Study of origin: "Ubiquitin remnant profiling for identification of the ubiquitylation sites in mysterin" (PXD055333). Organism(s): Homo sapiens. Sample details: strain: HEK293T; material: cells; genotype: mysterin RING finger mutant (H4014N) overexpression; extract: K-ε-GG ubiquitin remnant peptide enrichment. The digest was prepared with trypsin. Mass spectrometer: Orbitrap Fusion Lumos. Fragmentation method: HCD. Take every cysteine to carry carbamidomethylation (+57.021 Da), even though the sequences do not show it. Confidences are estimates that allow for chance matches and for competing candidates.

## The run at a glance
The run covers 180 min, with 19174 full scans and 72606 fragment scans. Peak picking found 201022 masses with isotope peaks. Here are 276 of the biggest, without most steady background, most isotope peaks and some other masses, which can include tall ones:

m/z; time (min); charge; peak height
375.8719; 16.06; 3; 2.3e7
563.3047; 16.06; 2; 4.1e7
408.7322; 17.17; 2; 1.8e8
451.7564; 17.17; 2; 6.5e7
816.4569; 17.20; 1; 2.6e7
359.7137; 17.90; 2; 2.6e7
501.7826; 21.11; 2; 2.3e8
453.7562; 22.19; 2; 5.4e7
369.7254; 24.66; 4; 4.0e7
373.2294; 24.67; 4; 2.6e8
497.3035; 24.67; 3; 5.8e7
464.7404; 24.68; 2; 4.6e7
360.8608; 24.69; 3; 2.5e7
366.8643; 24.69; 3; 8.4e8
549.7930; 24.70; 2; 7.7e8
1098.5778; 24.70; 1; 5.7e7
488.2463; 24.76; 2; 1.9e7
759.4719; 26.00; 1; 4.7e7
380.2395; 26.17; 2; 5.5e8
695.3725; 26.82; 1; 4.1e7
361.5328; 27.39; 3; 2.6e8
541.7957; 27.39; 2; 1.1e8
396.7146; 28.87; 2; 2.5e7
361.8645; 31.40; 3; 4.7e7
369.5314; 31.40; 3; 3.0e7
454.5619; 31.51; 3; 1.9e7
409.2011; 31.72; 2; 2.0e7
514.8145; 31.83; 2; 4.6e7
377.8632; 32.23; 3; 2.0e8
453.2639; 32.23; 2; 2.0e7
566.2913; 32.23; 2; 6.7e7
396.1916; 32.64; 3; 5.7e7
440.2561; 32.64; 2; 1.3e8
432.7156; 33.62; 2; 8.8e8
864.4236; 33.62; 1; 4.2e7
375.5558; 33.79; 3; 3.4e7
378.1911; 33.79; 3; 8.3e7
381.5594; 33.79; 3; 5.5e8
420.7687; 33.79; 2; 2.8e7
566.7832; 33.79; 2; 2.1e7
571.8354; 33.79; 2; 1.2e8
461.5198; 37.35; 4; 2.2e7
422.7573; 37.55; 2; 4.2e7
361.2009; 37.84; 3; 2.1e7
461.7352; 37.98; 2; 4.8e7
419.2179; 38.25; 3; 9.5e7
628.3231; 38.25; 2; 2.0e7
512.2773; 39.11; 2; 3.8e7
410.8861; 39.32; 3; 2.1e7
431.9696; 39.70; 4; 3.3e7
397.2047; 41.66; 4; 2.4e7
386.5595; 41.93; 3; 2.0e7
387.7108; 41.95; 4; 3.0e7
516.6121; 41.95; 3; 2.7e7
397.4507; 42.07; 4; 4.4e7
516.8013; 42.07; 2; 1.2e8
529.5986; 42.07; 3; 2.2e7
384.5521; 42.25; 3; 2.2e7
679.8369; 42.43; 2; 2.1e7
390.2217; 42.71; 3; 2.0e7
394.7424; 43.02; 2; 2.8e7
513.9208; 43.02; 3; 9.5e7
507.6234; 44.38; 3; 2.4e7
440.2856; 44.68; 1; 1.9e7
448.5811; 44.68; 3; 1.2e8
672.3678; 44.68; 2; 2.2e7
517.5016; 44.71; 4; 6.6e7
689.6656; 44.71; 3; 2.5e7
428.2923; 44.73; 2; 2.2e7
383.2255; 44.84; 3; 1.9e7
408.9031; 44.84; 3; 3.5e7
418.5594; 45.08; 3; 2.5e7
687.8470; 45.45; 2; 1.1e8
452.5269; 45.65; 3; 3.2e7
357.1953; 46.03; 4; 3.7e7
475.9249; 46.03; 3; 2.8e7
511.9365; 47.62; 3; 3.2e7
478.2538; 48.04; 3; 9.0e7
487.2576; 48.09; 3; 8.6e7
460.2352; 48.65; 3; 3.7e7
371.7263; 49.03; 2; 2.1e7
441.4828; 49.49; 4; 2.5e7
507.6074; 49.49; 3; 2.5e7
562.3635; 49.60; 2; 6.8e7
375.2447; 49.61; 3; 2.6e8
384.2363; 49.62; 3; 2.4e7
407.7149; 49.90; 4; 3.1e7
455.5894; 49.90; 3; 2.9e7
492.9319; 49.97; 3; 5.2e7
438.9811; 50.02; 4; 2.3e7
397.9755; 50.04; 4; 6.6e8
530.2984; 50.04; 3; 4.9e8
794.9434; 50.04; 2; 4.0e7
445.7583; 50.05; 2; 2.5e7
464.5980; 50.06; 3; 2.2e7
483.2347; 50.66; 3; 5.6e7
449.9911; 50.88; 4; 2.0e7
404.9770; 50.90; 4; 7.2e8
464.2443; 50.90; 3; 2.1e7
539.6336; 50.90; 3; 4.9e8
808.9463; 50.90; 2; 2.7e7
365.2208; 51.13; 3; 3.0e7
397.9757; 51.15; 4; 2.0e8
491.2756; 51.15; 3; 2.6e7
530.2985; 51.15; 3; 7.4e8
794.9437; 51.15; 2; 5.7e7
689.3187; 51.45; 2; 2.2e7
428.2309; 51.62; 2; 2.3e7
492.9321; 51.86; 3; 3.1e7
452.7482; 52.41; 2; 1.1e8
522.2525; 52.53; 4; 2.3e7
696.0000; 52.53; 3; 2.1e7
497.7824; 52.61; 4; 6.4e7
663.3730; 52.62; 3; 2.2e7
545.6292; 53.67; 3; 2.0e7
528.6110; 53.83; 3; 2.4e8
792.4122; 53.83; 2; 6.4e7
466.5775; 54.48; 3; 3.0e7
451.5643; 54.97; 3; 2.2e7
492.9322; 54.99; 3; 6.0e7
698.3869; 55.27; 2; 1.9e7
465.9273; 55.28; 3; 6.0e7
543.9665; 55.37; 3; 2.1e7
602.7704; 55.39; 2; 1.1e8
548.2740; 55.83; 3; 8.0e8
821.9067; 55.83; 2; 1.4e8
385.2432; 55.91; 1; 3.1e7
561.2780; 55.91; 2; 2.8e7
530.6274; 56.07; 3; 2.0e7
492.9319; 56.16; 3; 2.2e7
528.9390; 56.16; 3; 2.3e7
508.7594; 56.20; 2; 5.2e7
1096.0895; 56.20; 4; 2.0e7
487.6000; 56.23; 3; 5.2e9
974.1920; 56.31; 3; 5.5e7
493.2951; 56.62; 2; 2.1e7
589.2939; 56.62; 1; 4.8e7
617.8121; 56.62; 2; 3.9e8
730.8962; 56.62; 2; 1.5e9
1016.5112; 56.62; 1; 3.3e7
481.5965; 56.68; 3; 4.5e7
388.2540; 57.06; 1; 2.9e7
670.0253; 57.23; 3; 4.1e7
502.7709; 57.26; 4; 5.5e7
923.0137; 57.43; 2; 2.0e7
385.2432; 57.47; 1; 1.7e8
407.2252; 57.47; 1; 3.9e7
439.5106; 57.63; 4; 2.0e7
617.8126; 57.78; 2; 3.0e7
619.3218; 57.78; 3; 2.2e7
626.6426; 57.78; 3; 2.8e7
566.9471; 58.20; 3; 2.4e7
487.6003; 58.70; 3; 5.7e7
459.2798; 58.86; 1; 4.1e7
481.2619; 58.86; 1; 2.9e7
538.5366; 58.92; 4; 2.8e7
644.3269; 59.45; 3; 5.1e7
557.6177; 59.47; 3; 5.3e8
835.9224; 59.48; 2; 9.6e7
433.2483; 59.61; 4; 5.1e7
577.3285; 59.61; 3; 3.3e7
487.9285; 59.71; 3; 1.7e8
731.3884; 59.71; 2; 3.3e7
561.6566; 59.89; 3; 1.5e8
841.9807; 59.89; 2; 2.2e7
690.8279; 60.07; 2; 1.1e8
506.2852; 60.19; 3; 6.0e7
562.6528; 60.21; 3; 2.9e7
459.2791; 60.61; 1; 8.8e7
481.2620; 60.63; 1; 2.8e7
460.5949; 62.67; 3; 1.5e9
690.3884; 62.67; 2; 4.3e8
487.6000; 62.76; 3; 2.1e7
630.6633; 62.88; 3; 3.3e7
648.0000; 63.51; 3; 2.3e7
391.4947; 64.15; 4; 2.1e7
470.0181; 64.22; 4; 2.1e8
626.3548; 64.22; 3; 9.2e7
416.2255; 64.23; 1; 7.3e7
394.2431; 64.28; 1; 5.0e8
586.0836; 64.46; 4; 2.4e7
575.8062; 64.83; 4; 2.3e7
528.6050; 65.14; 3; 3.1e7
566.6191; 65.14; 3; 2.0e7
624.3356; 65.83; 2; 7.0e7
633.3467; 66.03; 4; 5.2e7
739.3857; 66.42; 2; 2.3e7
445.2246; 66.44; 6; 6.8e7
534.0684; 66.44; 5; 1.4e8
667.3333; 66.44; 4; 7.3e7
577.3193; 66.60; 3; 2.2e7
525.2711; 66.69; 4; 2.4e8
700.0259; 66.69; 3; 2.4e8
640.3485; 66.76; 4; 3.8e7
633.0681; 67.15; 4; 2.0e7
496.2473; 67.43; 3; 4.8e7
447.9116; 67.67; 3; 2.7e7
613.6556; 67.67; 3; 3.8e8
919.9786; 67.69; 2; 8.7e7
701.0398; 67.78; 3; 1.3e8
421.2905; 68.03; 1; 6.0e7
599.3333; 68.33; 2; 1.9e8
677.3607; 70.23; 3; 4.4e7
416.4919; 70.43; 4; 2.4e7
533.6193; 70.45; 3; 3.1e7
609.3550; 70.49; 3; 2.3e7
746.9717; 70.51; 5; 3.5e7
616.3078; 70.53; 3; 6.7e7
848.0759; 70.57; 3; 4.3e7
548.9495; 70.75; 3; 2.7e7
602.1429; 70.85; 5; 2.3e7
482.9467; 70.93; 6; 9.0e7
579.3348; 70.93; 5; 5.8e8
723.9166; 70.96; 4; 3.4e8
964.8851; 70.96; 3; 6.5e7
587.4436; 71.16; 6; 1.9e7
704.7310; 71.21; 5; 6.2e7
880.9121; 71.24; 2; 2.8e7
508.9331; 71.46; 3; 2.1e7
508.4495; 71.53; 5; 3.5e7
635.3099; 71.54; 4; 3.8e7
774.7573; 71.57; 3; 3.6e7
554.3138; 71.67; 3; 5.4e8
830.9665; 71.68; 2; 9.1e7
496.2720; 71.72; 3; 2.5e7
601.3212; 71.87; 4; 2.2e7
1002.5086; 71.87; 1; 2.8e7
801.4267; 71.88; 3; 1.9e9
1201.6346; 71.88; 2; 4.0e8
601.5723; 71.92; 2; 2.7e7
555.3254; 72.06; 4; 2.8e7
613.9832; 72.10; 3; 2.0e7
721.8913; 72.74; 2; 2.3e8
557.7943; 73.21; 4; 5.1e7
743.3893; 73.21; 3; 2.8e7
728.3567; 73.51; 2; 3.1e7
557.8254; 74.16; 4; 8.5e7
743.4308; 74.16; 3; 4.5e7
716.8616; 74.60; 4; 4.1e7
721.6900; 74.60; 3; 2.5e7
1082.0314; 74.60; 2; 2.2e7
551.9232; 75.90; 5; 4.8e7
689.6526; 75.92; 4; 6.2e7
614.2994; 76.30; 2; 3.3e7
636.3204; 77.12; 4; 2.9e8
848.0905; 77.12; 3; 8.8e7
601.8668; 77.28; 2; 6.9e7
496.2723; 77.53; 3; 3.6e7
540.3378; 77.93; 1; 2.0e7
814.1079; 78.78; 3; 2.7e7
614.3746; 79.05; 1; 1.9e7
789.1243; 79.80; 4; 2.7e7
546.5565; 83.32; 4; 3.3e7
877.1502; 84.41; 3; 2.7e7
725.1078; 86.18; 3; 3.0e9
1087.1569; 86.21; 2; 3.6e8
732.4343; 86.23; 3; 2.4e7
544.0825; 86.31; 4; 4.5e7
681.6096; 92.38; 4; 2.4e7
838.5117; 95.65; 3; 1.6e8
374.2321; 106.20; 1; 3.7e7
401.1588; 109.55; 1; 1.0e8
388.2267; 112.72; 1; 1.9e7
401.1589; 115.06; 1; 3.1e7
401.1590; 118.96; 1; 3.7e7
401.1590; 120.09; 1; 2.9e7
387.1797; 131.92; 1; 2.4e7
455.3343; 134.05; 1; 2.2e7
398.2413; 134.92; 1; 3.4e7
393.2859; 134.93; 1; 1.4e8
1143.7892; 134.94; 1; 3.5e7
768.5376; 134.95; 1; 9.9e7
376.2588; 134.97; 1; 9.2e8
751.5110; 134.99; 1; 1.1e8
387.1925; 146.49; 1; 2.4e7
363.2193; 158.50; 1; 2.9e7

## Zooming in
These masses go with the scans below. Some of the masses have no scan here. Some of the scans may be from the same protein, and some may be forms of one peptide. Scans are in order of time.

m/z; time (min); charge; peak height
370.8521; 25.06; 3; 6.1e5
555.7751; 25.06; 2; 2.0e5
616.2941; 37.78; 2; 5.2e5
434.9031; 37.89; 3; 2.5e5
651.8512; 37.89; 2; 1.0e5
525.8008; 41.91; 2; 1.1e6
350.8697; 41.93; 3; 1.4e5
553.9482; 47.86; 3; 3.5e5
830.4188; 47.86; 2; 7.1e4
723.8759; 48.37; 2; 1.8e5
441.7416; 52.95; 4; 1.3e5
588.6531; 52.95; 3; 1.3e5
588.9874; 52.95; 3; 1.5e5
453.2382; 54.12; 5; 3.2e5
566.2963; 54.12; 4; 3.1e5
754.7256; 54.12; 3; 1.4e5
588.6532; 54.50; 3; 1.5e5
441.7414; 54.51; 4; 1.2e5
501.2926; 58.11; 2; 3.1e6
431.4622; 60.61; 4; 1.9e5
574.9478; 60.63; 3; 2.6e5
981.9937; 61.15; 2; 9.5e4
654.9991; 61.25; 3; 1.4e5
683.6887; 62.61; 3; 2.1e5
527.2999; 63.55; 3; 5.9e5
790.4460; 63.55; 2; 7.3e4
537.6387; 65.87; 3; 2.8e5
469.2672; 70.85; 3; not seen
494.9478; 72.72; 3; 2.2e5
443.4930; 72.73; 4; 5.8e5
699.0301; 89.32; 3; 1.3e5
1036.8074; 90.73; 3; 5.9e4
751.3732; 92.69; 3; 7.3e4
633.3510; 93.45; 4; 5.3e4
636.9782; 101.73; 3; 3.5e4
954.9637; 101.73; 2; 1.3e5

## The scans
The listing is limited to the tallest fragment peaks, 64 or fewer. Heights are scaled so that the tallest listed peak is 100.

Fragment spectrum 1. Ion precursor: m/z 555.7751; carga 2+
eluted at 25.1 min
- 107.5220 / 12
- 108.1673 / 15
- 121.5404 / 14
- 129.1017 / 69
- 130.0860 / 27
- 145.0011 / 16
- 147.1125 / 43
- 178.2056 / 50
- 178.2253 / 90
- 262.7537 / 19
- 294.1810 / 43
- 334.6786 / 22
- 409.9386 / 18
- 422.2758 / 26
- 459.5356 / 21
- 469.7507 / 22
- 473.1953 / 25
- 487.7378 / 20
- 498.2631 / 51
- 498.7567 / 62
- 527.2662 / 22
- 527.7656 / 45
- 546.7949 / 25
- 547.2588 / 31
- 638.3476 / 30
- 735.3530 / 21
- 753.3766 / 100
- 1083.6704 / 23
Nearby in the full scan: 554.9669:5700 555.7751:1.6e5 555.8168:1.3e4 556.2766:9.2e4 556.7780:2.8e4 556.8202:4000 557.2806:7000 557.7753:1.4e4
Marked peaks: y1 +K 147.1125, y2 +F 294.1810, y3 +K 422.2758, y5 +TD 638.3476, y6 +D 753.3766, y7 2+ +K[+114.0429] 498.2631, b3 +DK[+114.0429]D 473.1953, y1-H2O 129.1017, y1-NH3 130.0860, precursor-NH3 2+ 547.2588
Shortlist:
1. DK[+114.0429]DTDKFK 99%

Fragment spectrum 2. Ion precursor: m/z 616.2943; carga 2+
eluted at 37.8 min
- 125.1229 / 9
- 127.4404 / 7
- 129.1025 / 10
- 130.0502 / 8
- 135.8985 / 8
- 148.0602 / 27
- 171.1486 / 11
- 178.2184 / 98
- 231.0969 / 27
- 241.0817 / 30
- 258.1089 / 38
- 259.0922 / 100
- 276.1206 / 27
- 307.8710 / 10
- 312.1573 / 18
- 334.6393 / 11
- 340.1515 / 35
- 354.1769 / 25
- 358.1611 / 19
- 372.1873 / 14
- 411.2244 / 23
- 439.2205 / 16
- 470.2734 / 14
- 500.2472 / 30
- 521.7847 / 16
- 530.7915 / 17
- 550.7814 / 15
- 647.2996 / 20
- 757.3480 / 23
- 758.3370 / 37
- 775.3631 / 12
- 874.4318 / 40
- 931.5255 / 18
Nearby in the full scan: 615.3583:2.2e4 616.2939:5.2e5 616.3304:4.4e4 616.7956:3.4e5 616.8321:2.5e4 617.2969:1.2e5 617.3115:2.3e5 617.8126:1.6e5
Marked peaks: y1 +E 148.0602, y2 +Q 276.1206, y4 +K[+114.0429]E 647.2996, y5 +Q 775.3631, y6 +V 874.4318, b2 +EE 259.0922, b3 +V 358.1611, y1-H2O 130.0502, y2-H2O 258.1089, y5-H2O 757.3480, y5-NH3 758.3370, b2-H2O 241.0817, b3-H2O 340.1515, b4-H2O 439.2205, a2 231.0969, int(K[+114.0429]E-H2O) 354.1769, int(K[+114.0429]E) 372.1873, int(VQK[+114.0429]) 470.2734, int(QK[+114.0429]E) 500.2472
Shortlist:
1. EEVVQK[+114.0429]EQE 99%

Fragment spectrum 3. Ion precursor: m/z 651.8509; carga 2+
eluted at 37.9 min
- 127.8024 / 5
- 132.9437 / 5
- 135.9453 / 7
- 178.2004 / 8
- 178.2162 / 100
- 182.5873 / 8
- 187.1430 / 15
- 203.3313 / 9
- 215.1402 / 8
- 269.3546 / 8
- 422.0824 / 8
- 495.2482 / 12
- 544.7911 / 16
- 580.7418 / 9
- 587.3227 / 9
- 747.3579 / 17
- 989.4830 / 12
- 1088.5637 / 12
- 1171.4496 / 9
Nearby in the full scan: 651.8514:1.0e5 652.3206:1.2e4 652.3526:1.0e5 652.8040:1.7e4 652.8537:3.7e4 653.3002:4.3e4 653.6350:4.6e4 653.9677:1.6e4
Marked peaks: y5 587.3227, y6 +C 747.3579, y7 +K[+114.0429] 989.4830, y7 2+ 495.2482, y8 +V 1088.5637, y8 2+ 544.7911, b2 +TI 215.1402, a2 187.1430
Shortlist:
1. TIVK[+114.0429]CAVNQR 90%

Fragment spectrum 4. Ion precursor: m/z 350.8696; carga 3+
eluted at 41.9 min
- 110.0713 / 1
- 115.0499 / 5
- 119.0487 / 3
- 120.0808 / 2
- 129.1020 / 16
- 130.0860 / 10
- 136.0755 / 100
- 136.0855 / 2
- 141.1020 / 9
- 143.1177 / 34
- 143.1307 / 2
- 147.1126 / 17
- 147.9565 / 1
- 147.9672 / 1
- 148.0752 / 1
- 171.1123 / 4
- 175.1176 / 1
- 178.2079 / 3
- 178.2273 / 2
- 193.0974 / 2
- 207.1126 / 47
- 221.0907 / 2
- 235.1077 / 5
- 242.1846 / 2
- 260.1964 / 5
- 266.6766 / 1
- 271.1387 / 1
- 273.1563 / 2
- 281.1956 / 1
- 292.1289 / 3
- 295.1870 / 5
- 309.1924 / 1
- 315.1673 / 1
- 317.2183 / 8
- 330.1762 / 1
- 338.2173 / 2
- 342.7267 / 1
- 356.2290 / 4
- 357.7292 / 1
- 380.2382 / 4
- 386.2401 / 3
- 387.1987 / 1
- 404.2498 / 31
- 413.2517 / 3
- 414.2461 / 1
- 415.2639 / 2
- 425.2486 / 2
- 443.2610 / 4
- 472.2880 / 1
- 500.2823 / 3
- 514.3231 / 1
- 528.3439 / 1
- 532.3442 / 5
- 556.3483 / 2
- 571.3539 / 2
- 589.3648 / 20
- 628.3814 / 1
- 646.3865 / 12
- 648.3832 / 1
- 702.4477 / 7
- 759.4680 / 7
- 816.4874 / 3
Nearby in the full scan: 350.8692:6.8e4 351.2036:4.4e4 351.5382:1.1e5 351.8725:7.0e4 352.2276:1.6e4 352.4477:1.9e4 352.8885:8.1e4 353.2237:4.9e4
Marked peaks: y1 +K 147.1126, y2 +L 260.1964, y3 +G 317.2183, y4 +S 404.2498, y5 +K[+114.0429] 646.3865, y6 +L 759.4680, y6 2+ 380.2382, y7 +G 816.4874, b2 +AY 235.1077, b3 +G 292.1289, y1-H2O 129.1020, y1-NH3 130.0860, y2-H2O 242.1846, y4-H2O 386.2401, y5-H2O 628.3814, b4-H2O 387.1987, a2 207.1126, int(GL-CO) 143.1177, int(GL) 171.1123, int(YG-CO) 193.0974, int(YG) 221.0907, int(K[+114.0429]S) 330.1762, int(LK[+114.0429]) 356.2290, int(GLK[+114.0429]) 413.2517, int(LK[+114.0429]S-H2O) 425.2486, int(LK[+114.0429]S) 443.2610, int(GLK[+114.0429]S) 500.2823, immonium Y 136.0755
Shortlist:
1. AYGLK[+114.0429]SGLK 99%

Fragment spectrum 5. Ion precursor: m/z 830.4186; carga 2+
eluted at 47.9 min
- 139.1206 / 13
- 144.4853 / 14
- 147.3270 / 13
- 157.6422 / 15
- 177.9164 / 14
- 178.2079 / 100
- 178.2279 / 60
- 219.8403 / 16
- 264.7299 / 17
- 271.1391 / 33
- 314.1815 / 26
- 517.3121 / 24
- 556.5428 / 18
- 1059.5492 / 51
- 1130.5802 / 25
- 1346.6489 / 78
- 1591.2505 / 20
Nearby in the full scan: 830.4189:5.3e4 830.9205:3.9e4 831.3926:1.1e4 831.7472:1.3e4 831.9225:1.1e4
Marked peaks: y4 517.3121, y10 1059.5492, y11 +A 1130.5802, y13 +TD 1346.6489, b2 +AK[+114.0429] 314.1815
Shortlist:
1. AK[+114.0429]TDAGGEDAILQTR 90%

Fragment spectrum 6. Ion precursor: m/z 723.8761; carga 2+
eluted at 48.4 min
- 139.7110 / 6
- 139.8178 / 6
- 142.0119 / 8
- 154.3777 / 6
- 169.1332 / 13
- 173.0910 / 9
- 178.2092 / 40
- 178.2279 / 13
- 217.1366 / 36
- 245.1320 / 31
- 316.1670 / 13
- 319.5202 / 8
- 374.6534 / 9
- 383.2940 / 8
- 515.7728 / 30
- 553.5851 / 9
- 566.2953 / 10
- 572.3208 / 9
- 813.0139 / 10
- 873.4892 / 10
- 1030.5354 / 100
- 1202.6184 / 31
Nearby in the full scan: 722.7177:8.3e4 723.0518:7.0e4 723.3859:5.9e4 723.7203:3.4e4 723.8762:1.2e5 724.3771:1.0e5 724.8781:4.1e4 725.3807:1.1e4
Marked peaks: y8 1030.5354, y8 2+ 515.7728, y9 2+ +T 566.2953, y10 +A 1202.6184, b2 +IM 245.1320, b3 +A 316.1670, a2 217.1366, int(AT) 173.0910
Shortlist:
1. IMATPEQVGK[+114.0429]MK 70%
2. IMATPEQVGKMK[+114.0429] 20%

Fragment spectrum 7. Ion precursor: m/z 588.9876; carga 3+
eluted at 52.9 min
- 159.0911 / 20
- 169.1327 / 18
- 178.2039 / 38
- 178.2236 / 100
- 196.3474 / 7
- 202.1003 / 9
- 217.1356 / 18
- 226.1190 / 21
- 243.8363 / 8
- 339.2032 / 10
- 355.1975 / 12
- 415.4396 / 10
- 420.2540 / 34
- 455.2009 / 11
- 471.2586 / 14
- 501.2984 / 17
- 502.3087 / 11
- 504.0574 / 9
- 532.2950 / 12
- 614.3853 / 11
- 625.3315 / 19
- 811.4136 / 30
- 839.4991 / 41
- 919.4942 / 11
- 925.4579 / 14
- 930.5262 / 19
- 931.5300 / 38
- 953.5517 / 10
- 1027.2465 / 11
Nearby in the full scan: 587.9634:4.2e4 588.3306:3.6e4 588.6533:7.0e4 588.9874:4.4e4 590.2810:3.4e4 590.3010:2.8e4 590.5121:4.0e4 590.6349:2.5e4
Marked peaks: y4 501.2984, y5 +I 614.3853, y7 +PQ 839.4991, y7 2+ 420.2540, y8 +N 953.5517, b3 +K[+114.0429]LD 471.2586, b5 +PG 625.3315, b6 +W 811.4136, b7 +N 925.4579, b2-NH3 339.2032, int(PEK) 355.1975, immonium W 159.0911
Shortlist:
1. K[+114.0429]LDPGWNPQIPEKK picked at isotope +1 85%

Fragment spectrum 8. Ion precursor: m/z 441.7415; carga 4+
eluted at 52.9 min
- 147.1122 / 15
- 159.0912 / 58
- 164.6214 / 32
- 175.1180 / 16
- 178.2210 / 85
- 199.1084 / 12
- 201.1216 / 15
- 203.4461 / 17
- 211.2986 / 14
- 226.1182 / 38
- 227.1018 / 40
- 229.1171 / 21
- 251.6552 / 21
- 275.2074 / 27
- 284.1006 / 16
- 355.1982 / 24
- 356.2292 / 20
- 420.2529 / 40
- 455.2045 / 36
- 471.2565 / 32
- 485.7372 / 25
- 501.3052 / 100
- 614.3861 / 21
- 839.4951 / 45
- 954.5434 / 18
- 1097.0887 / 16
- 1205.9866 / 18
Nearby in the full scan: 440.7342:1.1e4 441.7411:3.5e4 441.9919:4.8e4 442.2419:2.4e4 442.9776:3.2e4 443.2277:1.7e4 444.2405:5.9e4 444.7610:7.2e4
Marked peaks: y1 +K 147.1122, y2 +K 275.2074, y4 +PE 501.3052, y5 +I 614.3861, y7 +PQ 839.4951, y7 2+ 420.2529, b2 +K[+114.0429]L 356.2292, b3 +D 471.2565, int(PE-CO) 199.1084, int(LD-CO) 201.1216, int(PQ) 226.1182, int(PE) 227.1018, int(LD) 229.1171, int(PEK) 355.1982, int(PGWN) 455.2045, immonium W 159.0912
Shortlist:
1. K[+114.0429]LDPGWNPQIPEKK 99%

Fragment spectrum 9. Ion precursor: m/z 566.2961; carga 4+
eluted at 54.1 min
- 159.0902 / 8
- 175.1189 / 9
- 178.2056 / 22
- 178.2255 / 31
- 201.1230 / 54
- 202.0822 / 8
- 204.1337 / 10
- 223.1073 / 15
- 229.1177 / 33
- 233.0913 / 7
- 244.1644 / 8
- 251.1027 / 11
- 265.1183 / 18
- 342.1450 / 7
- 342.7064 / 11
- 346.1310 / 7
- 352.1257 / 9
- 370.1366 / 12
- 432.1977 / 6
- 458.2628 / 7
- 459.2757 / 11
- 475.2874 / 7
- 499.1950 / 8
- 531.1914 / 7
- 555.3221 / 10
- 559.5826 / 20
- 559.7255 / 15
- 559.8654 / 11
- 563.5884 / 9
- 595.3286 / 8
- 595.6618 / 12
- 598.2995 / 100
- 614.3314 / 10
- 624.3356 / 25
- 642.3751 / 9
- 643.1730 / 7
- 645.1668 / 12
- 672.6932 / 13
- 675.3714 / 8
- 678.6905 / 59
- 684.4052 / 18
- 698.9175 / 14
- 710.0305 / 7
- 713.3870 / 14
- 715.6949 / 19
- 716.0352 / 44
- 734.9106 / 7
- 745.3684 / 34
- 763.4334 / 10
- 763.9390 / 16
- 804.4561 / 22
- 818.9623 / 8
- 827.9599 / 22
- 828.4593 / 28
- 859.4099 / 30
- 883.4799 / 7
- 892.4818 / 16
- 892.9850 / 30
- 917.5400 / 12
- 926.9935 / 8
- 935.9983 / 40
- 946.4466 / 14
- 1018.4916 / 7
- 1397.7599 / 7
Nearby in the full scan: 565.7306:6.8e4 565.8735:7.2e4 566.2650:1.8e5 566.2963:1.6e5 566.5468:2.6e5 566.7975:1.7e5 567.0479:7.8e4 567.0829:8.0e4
Marked peaks: y2 +GK 204.1337, y5 +GTL 475.2874, y7 +SK[+114.0429] 804.4561, y8 +I 917.5400, y8 2+ 459.2757, y11 2+ +KTH 642.3751, y12 2+ +L 698.9175, y13 2+ +E 763.4334, y14 2+ +E 827.9599, y15 2+ +E 892.4818, y15 3+ 595.3286, y16 2+ +S 935.9983, y16 3+ 624.3356, y17 3+ +Y 678.6905, b2 +VE 229.1177, y5-NH3 458.2628, y14-H2O 2+ 818.9623, y15-H2O 2+ 883.4799, y16-H2O 2+ 926.9935, a2 201.1230, y15 3+ M+1 595.6618, y13 2+ M+1 763.9390, y14 2+ M+1 828.4593, y15 2+ M+1 892.9850
Shortlist:
1. VEYSEEELKTHISK[+114.0429]GTLGK 98%

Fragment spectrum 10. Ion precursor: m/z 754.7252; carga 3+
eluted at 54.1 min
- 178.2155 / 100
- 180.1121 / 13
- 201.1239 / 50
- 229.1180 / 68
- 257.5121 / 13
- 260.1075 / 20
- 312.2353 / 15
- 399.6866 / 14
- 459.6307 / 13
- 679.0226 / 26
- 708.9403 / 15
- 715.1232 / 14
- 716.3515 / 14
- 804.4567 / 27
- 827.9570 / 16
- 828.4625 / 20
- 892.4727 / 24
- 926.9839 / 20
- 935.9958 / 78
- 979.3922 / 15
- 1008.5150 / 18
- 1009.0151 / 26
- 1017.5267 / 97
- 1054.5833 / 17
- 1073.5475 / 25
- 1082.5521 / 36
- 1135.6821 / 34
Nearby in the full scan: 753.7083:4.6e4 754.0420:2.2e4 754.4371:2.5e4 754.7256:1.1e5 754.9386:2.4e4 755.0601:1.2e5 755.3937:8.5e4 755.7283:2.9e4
Marked peaks: y7 804.4567, y14 2+ 827.9570, y15 2+ +E 892.4727, y16 2+ +S 935.9958, y17 2+ +Y 1017.5267, b2 +VE 229.1180, y16-H2O 2+ 926.9839, y17-H2O 2+ 1008.5150, y17-NH3 2+ 1009.0151, a2 201.1239, y14 2+ M+1 828.4625
Shortlist:
1. VEYSEEELKTHISKGTLGK[+114.0429] 45%
2. VEYSEEELKTHISK[+114.0429]GTLGK 45%

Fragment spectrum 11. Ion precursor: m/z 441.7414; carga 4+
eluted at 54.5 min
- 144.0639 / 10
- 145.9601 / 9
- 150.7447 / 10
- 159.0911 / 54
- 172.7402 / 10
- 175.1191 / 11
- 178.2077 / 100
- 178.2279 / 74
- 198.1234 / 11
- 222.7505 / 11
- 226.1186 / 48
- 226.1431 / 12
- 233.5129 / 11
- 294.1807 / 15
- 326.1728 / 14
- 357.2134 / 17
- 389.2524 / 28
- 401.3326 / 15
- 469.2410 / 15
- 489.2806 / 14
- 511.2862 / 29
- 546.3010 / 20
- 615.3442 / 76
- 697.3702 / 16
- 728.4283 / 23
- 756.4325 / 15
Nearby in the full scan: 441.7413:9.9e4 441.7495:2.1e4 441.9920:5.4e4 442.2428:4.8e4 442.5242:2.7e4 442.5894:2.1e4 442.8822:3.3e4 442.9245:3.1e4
Marked peaks: y2 +K[+114.0429]K 389.2524, y4 +PE 615.3442, y5 +I 728.4283, b3 +KLD 357.2134, b5 +PG 511.2862, b6 +W 697.3702, int(LDP) 326.1728, int(PEK[+114.0429]) 469.2410, immonium W 159.0911
Shortlist:
1. KLDPGWNPQIPEK[+114.0429]K 85%

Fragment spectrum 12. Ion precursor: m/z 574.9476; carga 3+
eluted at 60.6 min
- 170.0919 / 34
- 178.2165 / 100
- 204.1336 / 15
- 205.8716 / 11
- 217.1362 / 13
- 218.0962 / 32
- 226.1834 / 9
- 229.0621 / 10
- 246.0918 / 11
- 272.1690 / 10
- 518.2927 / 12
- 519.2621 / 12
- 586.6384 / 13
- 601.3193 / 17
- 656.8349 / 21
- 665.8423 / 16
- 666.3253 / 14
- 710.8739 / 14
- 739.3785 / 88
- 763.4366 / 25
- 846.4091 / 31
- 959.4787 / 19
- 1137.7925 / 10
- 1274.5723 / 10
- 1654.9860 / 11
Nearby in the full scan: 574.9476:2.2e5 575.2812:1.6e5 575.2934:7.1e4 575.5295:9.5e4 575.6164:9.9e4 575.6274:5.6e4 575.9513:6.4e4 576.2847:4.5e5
Marked peaks: y2 +GK 204.1336, y7 846.4091, y8 +I 959.4787, y9 2+ +K[+114.0429] 601.3193, y10 2+ +E 665.8423, y11 2+ +F 739.3785, b2 +NM 246.0918, y10-H2O 2+ 656.8349, b2-NH3 229.0621, a2 218.0962
Shortlist:
1. NMFEK[+114.0429]IHQETFGK 99%

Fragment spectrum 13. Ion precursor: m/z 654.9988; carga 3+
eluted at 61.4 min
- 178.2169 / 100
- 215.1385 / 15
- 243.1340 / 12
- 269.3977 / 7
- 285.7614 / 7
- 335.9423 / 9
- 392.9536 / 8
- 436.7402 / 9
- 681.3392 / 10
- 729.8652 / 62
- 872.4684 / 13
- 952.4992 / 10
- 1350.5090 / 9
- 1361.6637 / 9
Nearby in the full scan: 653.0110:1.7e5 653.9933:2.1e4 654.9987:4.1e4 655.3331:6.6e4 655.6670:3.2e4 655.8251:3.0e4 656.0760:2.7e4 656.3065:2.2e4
Marked peaks: y7 872.4684, y7 2+ 436.7402, y11 1361.6637, y11 2+ 681.3392, y12 2+ +P 729.8652, b2 +EL 243.1340, a2 215.1385
Shortlist:
1. ELVYPPDYNPEGK[+114.0429]VTK 85%
2. ELVYPPDYNPEGKVTK[+114.0429] 5%

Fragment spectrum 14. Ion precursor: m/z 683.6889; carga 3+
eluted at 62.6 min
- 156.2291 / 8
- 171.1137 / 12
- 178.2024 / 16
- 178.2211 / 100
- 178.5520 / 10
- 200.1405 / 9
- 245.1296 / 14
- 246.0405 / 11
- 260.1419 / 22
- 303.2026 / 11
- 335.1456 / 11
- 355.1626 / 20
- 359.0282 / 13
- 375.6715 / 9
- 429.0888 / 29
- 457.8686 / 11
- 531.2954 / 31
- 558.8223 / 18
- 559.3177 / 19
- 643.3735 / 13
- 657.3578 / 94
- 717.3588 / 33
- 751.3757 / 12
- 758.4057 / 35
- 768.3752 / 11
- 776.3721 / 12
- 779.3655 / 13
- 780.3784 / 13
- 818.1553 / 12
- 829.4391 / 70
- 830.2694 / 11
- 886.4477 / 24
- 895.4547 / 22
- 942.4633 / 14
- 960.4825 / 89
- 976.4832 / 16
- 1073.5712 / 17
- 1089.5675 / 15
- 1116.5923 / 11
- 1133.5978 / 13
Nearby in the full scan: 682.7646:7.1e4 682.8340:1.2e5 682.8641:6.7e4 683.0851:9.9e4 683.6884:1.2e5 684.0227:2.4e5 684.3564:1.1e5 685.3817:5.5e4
Marked peaks: y3 +VGK 303.2026, y6 +PEQ 657.3578, y7 +T 758.4057, y8 +A 829.4391, y9 +M 960.4825, y10 +I 1073.5712, y15 2+ 895.4547, b2 +KM 260.1419, b7 976.4832, b8 +I 1089.5675, y9-H2O 942.4633, y15-H2O 2+ 886.4477, int(PF) 245.1296, int(PEQ) 355.1626, int(PFTEK[+114.0429]) 717.3588
Shortlist:
1. KMPFTEK[+114.0429]IMATPEQVGK 90%

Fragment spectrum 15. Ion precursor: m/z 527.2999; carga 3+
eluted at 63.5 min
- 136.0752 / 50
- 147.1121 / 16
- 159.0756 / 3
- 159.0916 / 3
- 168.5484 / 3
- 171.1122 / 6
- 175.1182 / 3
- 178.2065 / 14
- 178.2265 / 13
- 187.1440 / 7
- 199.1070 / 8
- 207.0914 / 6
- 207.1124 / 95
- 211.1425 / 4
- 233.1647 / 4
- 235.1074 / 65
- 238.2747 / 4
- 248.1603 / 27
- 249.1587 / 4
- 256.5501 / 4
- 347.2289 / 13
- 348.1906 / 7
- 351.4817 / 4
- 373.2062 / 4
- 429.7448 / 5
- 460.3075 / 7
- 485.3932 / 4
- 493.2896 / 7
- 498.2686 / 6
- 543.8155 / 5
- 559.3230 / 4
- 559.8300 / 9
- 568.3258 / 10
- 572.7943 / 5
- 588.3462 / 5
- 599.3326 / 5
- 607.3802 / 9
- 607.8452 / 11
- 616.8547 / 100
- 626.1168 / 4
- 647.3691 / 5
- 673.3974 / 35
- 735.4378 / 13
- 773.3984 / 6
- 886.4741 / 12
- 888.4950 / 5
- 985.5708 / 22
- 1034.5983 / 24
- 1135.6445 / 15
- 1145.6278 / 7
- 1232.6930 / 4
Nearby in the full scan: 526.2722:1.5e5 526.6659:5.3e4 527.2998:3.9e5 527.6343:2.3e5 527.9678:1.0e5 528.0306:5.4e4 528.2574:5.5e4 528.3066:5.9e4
Marked peaks: y1 +K 147.1121, y2 +T 248.1603, y3 +V 347.2289, y4 +L 460.3075, y5 +F 607.3802, y6 +Q 735.4378, y8 +GK[+114.0429] 1034.5983, y9 +T 1135.6445, y9 2+ 568.3258, y10 +P 1232.6930, y10 2+ 616.8547, y11 2+ +L 673.3974, b2 +AY 235.1074, b3 +L 348.1906, y9-H2O 2+ 559.3230, y10-H2O 2+ 607.8452, a2 207.1124, int(TG) 159.0756, int(PT-CO) 171.1122, int(PT) 199.1070, int(LP) 211.1425, int(PTGK[+114.0429]) 498.2686, immonium Y 136.0752
Shortlist:
1. AYLPTGK[+114.0429]QFLVTK 99%

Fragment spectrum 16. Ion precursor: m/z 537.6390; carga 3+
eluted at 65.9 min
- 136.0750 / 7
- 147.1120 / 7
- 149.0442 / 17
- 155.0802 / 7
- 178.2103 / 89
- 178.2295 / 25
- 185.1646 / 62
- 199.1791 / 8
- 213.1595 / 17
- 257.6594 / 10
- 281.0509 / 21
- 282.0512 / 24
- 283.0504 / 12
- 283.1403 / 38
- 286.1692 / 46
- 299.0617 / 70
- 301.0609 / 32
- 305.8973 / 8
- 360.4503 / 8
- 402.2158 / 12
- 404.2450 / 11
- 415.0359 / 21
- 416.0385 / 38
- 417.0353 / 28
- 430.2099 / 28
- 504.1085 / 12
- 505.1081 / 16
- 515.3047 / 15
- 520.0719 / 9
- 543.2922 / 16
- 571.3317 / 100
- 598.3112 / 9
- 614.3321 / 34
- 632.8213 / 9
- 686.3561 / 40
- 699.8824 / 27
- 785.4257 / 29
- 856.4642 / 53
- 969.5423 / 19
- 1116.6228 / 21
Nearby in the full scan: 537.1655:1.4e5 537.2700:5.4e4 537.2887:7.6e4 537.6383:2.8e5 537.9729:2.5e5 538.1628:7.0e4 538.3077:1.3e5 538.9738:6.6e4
Marked peaks: y4 571.3317, y4 2+ 286.1692, y5 +D 686.3561, y6 +V 785.4257, y7 +A 856.4642, y8 +L 969.5423, y9 +F 1116.6228, y12 2+ +PGQ 699.8824, b2 +IV 213.1595, y10-NH3 2+ 614.3321, a2 185.1646, int(PG) 155.0802, int(PGQ) 283.1403, int(PGQF) 430.2099, int(PGQFL) 543.2922
Shortlist:
1. IVPGQFLAVDPK[+114.0429]GR 99%

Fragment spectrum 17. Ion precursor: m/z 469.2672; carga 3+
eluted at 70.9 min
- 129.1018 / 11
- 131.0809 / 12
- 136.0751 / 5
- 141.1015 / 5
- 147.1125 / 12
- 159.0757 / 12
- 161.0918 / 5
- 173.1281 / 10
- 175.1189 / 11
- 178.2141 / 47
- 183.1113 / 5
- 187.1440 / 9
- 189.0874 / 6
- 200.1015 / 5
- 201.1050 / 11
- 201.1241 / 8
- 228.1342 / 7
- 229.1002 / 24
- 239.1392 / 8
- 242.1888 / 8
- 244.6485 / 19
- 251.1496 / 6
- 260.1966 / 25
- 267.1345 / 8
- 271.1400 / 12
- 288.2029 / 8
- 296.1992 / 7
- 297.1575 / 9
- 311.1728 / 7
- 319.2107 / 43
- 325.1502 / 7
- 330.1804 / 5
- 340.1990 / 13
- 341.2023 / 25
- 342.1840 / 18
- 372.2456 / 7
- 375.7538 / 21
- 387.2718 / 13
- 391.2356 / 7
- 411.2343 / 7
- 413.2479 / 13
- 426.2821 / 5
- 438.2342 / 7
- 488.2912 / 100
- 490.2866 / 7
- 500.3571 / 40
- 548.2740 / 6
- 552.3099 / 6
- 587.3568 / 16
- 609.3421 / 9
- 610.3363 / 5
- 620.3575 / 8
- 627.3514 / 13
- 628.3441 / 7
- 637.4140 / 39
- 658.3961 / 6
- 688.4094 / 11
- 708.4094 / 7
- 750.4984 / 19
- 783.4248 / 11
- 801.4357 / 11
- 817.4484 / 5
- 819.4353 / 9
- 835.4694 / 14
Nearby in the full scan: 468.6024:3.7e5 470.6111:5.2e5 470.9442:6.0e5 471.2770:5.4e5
Marked peaks: y1 +K 147.1125, y2 +L 260.1966, y3 +M 391.2356, y4 +P 488.2912, y4 2+ 244.6485, y5 +V 587.3568, y6 +T 688.4094, y7 +F 835.4694, b2 +GT 159.0757, b7 819.4353, y1-H2O 129.1018, b4-H2O 311.1728, b7-H2O 801.4357, a2 131.0809, int(PML) 342.1840, int(LGK[+114.0429]) 413.2479
Shortlist:
1. GTLGK[+114.0429]FTVPMLK 99%

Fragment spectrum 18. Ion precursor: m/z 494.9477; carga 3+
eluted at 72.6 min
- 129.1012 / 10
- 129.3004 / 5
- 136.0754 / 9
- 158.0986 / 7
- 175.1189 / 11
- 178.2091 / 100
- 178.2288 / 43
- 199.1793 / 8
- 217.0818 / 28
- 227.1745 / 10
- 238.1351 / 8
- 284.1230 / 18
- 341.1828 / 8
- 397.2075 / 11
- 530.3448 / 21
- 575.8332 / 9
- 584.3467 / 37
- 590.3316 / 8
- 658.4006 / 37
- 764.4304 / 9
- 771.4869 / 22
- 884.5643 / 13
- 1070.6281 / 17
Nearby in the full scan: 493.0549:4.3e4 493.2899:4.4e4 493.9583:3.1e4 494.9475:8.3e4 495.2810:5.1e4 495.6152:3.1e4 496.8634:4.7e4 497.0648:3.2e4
Marked peaks: y1 +R 175.1189, y3 +K[+114.0429]L 530.3448, y4 +Q 658.4006, y5 +L 771.4869, y6 +L 884.5643, y8 +GE 1070.6281, y9 2+ +P 584.3467, b2 +TD 217.0818, y9-NH3 2+ 575.8332, int(LL-CO) 199.1793, int(LL) 227.1745, int(PGE) 284.1230, int(PGEL) 397.2075
Shortlist:
1. TDVPGELLQK[+114.0429]LR 99%

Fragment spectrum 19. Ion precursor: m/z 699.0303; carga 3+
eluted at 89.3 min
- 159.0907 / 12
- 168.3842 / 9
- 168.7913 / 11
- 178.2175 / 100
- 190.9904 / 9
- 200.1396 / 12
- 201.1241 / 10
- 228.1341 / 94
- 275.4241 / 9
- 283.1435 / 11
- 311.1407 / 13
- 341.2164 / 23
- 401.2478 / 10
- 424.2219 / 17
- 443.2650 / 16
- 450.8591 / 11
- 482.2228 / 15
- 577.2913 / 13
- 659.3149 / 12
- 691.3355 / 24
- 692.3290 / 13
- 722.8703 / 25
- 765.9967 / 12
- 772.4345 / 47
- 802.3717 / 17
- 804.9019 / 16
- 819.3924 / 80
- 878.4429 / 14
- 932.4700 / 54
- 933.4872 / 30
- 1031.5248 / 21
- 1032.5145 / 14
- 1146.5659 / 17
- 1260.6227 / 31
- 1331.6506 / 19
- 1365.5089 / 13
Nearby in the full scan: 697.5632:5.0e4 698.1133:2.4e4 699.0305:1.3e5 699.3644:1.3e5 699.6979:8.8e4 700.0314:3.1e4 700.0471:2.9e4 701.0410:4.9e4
Marked peaks: y3 +CK[+114.0429]R 577.2913, y4 +N 691.3355, y5 +Q 819.3924, y6 +I 932.4700, y7 +V 1031.5248, y8 +D 1146.5659, y9 +N 1260.6227, y10 +A 1331.6506, y11 2+ +L 722.8703, b2 +LN 228.1341, b3 +L 341.2164, y5-NH3 802.3717, a2 200.1396, int(FY-CO) 283.1435, int(FY) 311.1407, int(LFY) 424.2219
Shortlist:
1. LNLFYLANDVIQNCK[+114.0429]R 99%

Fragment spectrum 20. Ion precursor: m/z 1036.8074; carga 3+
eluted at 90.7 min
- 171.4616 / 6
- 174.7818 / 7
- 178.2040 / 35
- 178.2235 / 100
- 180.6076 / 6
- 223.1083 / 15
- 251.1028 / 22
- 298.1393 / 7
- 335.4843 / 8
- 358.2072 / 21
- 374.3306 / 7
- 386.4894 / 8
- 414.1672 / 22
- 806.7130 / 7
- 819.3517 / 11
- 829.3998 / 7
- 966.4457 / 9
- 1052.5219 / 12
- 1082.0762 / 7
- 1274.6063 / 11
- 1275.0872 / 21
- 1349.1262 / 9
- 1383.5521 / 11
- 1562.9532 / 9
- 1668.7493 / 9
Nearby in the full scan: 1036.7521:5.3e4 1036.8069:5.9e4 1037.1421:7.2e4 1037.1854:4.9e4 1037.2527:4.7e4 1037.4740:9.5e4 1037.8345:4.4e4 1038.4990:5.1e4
Marked peaks: y3 +PNK 358.2072, y7 819.3517, y8 +F 966.4457, y11 +CEQ 1383.5521, y21 2+ 1274.6063, b2 +SY 251.1028, b3 +Y 414.1672, a2 223.1083
Shortlist:
1. SYYFPVK[+114.0429]NVIDGDLCEQFNSMEPNK 90%

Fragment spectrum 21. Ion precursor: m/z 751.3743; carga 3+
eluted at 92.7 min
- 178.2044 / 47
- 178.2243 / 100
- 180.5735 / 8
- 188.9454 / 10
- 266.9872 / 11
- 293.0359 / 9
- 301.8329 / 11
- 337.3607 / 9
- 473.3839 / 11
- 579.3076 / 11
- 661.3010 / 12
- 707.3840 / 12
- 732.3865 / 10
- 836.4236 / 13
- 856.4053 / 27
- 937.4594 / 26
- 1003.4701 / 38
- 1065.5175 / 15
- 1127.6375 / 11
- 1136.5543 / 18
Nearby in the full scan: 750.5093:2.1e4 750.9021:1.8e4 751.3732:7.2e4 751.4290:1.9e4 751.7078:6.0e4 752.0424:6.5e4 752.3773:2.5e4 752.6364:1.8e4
Marked peaks: y5 579.3076, y6 +Q 707.3840, y7 +E 836.4236, y8 +T 937.4594, y9 +Q 1065.5175, y10 +A 1136.5543, b6 856.4053, b7 +F 1003.4701
Shortlist:
1. TK[+114.0429]SMFFFLAQTEQGDIFK 90%

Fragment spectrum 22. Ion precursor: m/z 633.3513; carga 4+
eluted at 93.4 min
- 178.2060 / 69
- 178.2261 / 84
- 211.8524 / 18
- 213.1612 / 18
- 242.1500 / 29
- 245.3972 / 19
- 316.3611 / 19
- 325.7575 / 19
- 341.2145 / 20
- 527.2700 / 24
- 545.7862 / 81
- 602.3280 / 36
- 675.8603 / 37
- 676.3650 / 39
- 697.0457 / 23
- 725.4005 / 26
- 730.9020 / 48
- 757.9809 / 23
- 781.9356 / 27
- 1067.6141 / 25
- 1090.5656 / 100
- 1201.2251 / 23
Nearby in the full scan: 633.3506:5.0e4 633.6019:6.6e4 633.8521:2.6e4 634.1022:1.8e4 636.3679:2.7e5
Marked peaks: y8 1090.5656, y8 2+ 545.7862, y9 2+ +L 602.3280, y10 2+ +F 675.8603, y11 2+ +V 725.4005, y12 2+ +L 781.9356, y17 3+ 697.0457, b2 +IQ 242.1500, b3 +V 341.2145, b7-NH3 676.3650, int(LV) 213.1612
Shortlist:
1. IQVTPPGFQLVFLPFADDK[+114.0429]RK 75%
2. IQVTPPGFQLVFLPFADDKRK[+114.0429] 15%

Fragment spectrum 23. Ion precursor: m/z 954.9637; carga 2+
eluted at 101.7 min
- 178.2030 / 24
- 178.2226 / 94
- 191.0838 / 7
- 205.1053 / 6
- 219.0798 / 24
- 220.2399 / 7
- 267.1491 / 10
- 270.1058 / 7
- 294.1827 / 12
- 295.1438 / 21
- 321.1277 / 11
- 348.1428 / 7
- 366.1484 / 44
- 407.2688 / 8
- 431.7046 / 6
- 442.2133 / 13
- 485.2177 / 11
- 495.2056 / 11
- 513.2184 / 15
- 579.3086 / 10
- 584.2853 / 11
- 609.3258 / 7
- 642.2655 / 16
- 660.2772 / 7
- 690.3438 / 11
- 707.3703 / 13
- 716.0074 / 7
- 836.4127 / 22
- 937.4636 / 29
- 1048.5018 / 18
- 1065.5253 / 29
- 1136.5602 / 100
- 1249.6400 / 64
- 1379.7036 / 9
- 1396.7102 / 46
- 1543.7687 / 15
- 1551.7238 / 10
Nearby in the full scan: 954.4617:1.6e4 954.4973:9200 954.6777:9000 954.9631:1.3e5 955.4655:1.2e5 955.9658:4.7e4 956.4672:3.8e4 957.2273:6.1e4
Relative to scan 21, this peptide measures about 343.19 Da lighter. The peaks in common include scan 21's y5, y6, y7, y8, y9 and y10. Moved by the same mass: scan 21's b6 to 513.2184 (b4 here), b7 to 660.2772 (b5 here).
Marked peaks: y2 +FK 294.1827, y3 +I 407.2688, y5 +GD 579.3086, y6 +Q 707.3703, y7 +E 836.4127, y8 +T 937.4636, y9 +Q 1065.5253, y10 +A 1136.5602, y11 +L 1249.6400, y12 +F 1396.7102, y13 +F 1543.7687, b2 +SM 219.0798, b3 +F 366.1484, b4 +F 513.2184, b5 +F 660.2772, y6-NH3 690.3438, y9-NH3 1048.5018, y12-NH3 1379.7036, b3-H2O 348.1428, b4-H2O 495.2056, b5-H2O 642.2655, a2 191.0838, int(FF-CO) 267.1491, int(FF) 295.1438, int(FFF) 442.2133
Shortlist:
1. SMFFFLAQTEQGDIFK 99%

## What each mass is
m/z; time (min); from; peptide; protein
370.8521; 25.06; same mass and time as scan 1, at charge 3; DK[+114.0429]DTDKFK; EIF4H
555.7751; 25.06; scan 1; DK[+114.0429]DTDKFK; EIF4H
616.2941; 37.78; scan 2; EEVVQK[+114.0429]EQE; EIF4H
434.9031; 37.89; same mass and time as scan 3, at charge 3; TIVK[+114.0429]CAVNQR; SF3B3
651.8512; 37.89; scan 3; TIVK[+114.0429]CAVNQR; SF3B3
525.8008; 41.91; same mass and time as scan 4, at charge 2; AYGLK[+114.0429]SGLK; XRCC6
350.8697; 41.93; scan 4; AYGLK[+114.0429]SGLK; XRCC6
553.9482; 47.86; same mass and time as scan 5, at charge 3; AK[+114.0429]TDAGGEDAILQTR; ATG3
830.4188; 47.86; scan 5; AK[+114.0429]TDAGGEDAILQTR; ATG3
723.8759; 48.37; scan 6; IMATPEQVGK[+114.0429]MK (site uncertain); XRCC6
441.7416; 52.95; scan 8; K[+114.0429]LDPGWNPQIPEKK; ACBD6
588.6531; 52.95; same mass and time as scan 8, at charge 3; K[+114.0429]LDPGWNPQIPEKK; ACBD6
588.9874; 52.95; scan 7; K[+114.0429]LDPGWNPQIPEKK picked at isotope +1; ACBD6
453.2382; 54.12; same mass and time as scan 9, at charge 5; VEYSEEELKTHISK[+114.0429]GTLGK; XRCC6
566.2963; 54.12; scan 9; VEYSEEELKTHISK[+114.0429]GTLGK; XRCC6
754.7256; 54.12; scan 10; VEYSEEELKTHISKGTLGK[+114.0429] (site uncertain); XRCC6
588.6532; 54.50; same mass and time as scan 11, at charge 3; KLDPGWNPQIPEK[+114.0429]K; ACBD6
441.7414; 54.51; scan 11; KLDPGWNPQIPEK[+114.0429]K; ACBD6
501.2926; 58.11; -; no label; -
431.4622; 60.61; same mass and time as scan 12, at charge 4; NMFEK[+114.0429]IHQETFGK; SF3B3
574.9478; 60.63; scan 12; NMFEK[+114.0429]IHQETFGK; SF3B3
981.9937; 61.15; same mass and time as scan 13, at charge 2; ELVYPPDYNPEGK[+114.0429]VTK (site uncertain); XRCC6
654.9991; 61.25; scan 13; ELVYPPDYNPEGK[+114.0429]VTK (site uncertain); XRCC6
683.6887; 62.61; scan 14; KMPFTEK[+114.0429]IMATPEQVGK; XRCC6
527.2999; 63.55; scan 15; AYLPTGK[+114.0429]QFLVTK; ATG3
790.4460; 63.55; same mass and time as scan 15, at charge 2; AYLPTGK[+114.0429]QFLVTK; ATG3
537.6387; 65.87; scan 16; IVPGQFLAVDPK[+114.0429]GR; SF3B3
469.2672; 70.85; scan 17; GTLGK[+114.0429]FTVPMLK; XRCC6
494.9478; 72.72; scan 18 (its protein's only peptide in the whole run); TDVPGELLQK[+114.0429]LR; XRCC3 (rests on one peptide)
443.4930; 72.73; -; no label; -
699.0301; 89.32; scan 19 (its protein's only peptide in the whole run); LNLFYLANDVIQNCK[+114.0429]R; RPRD2 (rests on one peptide)
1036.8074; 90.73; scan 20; SYYFPVK[+114.0429]NVIDGDLCEQFNSMEPNK; SF3B3
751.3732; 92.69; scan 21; TK[+114.0429]SMFFFLAQTEQGDIFK; SF3B3
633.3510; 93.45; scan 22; IQVTPPGFQLVFLPFADDK[+114.0429]RK (site uncertain); XRCC6
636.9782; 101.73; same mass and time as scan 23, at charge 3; SMFFFLAQTEQGDIFK; SF3B3
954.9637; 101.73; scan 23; SMFFFLAQTEQGDIFK; SF3B3

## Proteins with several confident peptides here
- Scans 1 and 2: 2 peptides of Eukaryotic translation initiation factor 4H (EIF4H, Q15056). These scans cover residues 75-82 and 240-248 of its 248 residues.
- Scans 3, 12, 16, 20, 21 and 23: 6 peptides of Splicing factor 3B subunit 3 (SF3B3, Q15393). These scans cover residues 97-109, 115-128, 295-312, 543-552 and 1165-1189 of its 1217 residues.
- Scans 4, 6, 9, 10, 13, 14, 17 and 22: 7 peptides of X-ray repair cross-complementing protein 6 (XRCC6, P12956). These scans cover residues 425-463, 527-542, 557-582 and 587-595 of its 609 residues.
- Scans 5 and 15: 2 peptides of Ubiquitin-like-conjugating enzyme ATG3 (ATG3, Q9NT62). These scans cover residues 65-77 and 184-198 of its 314 residues.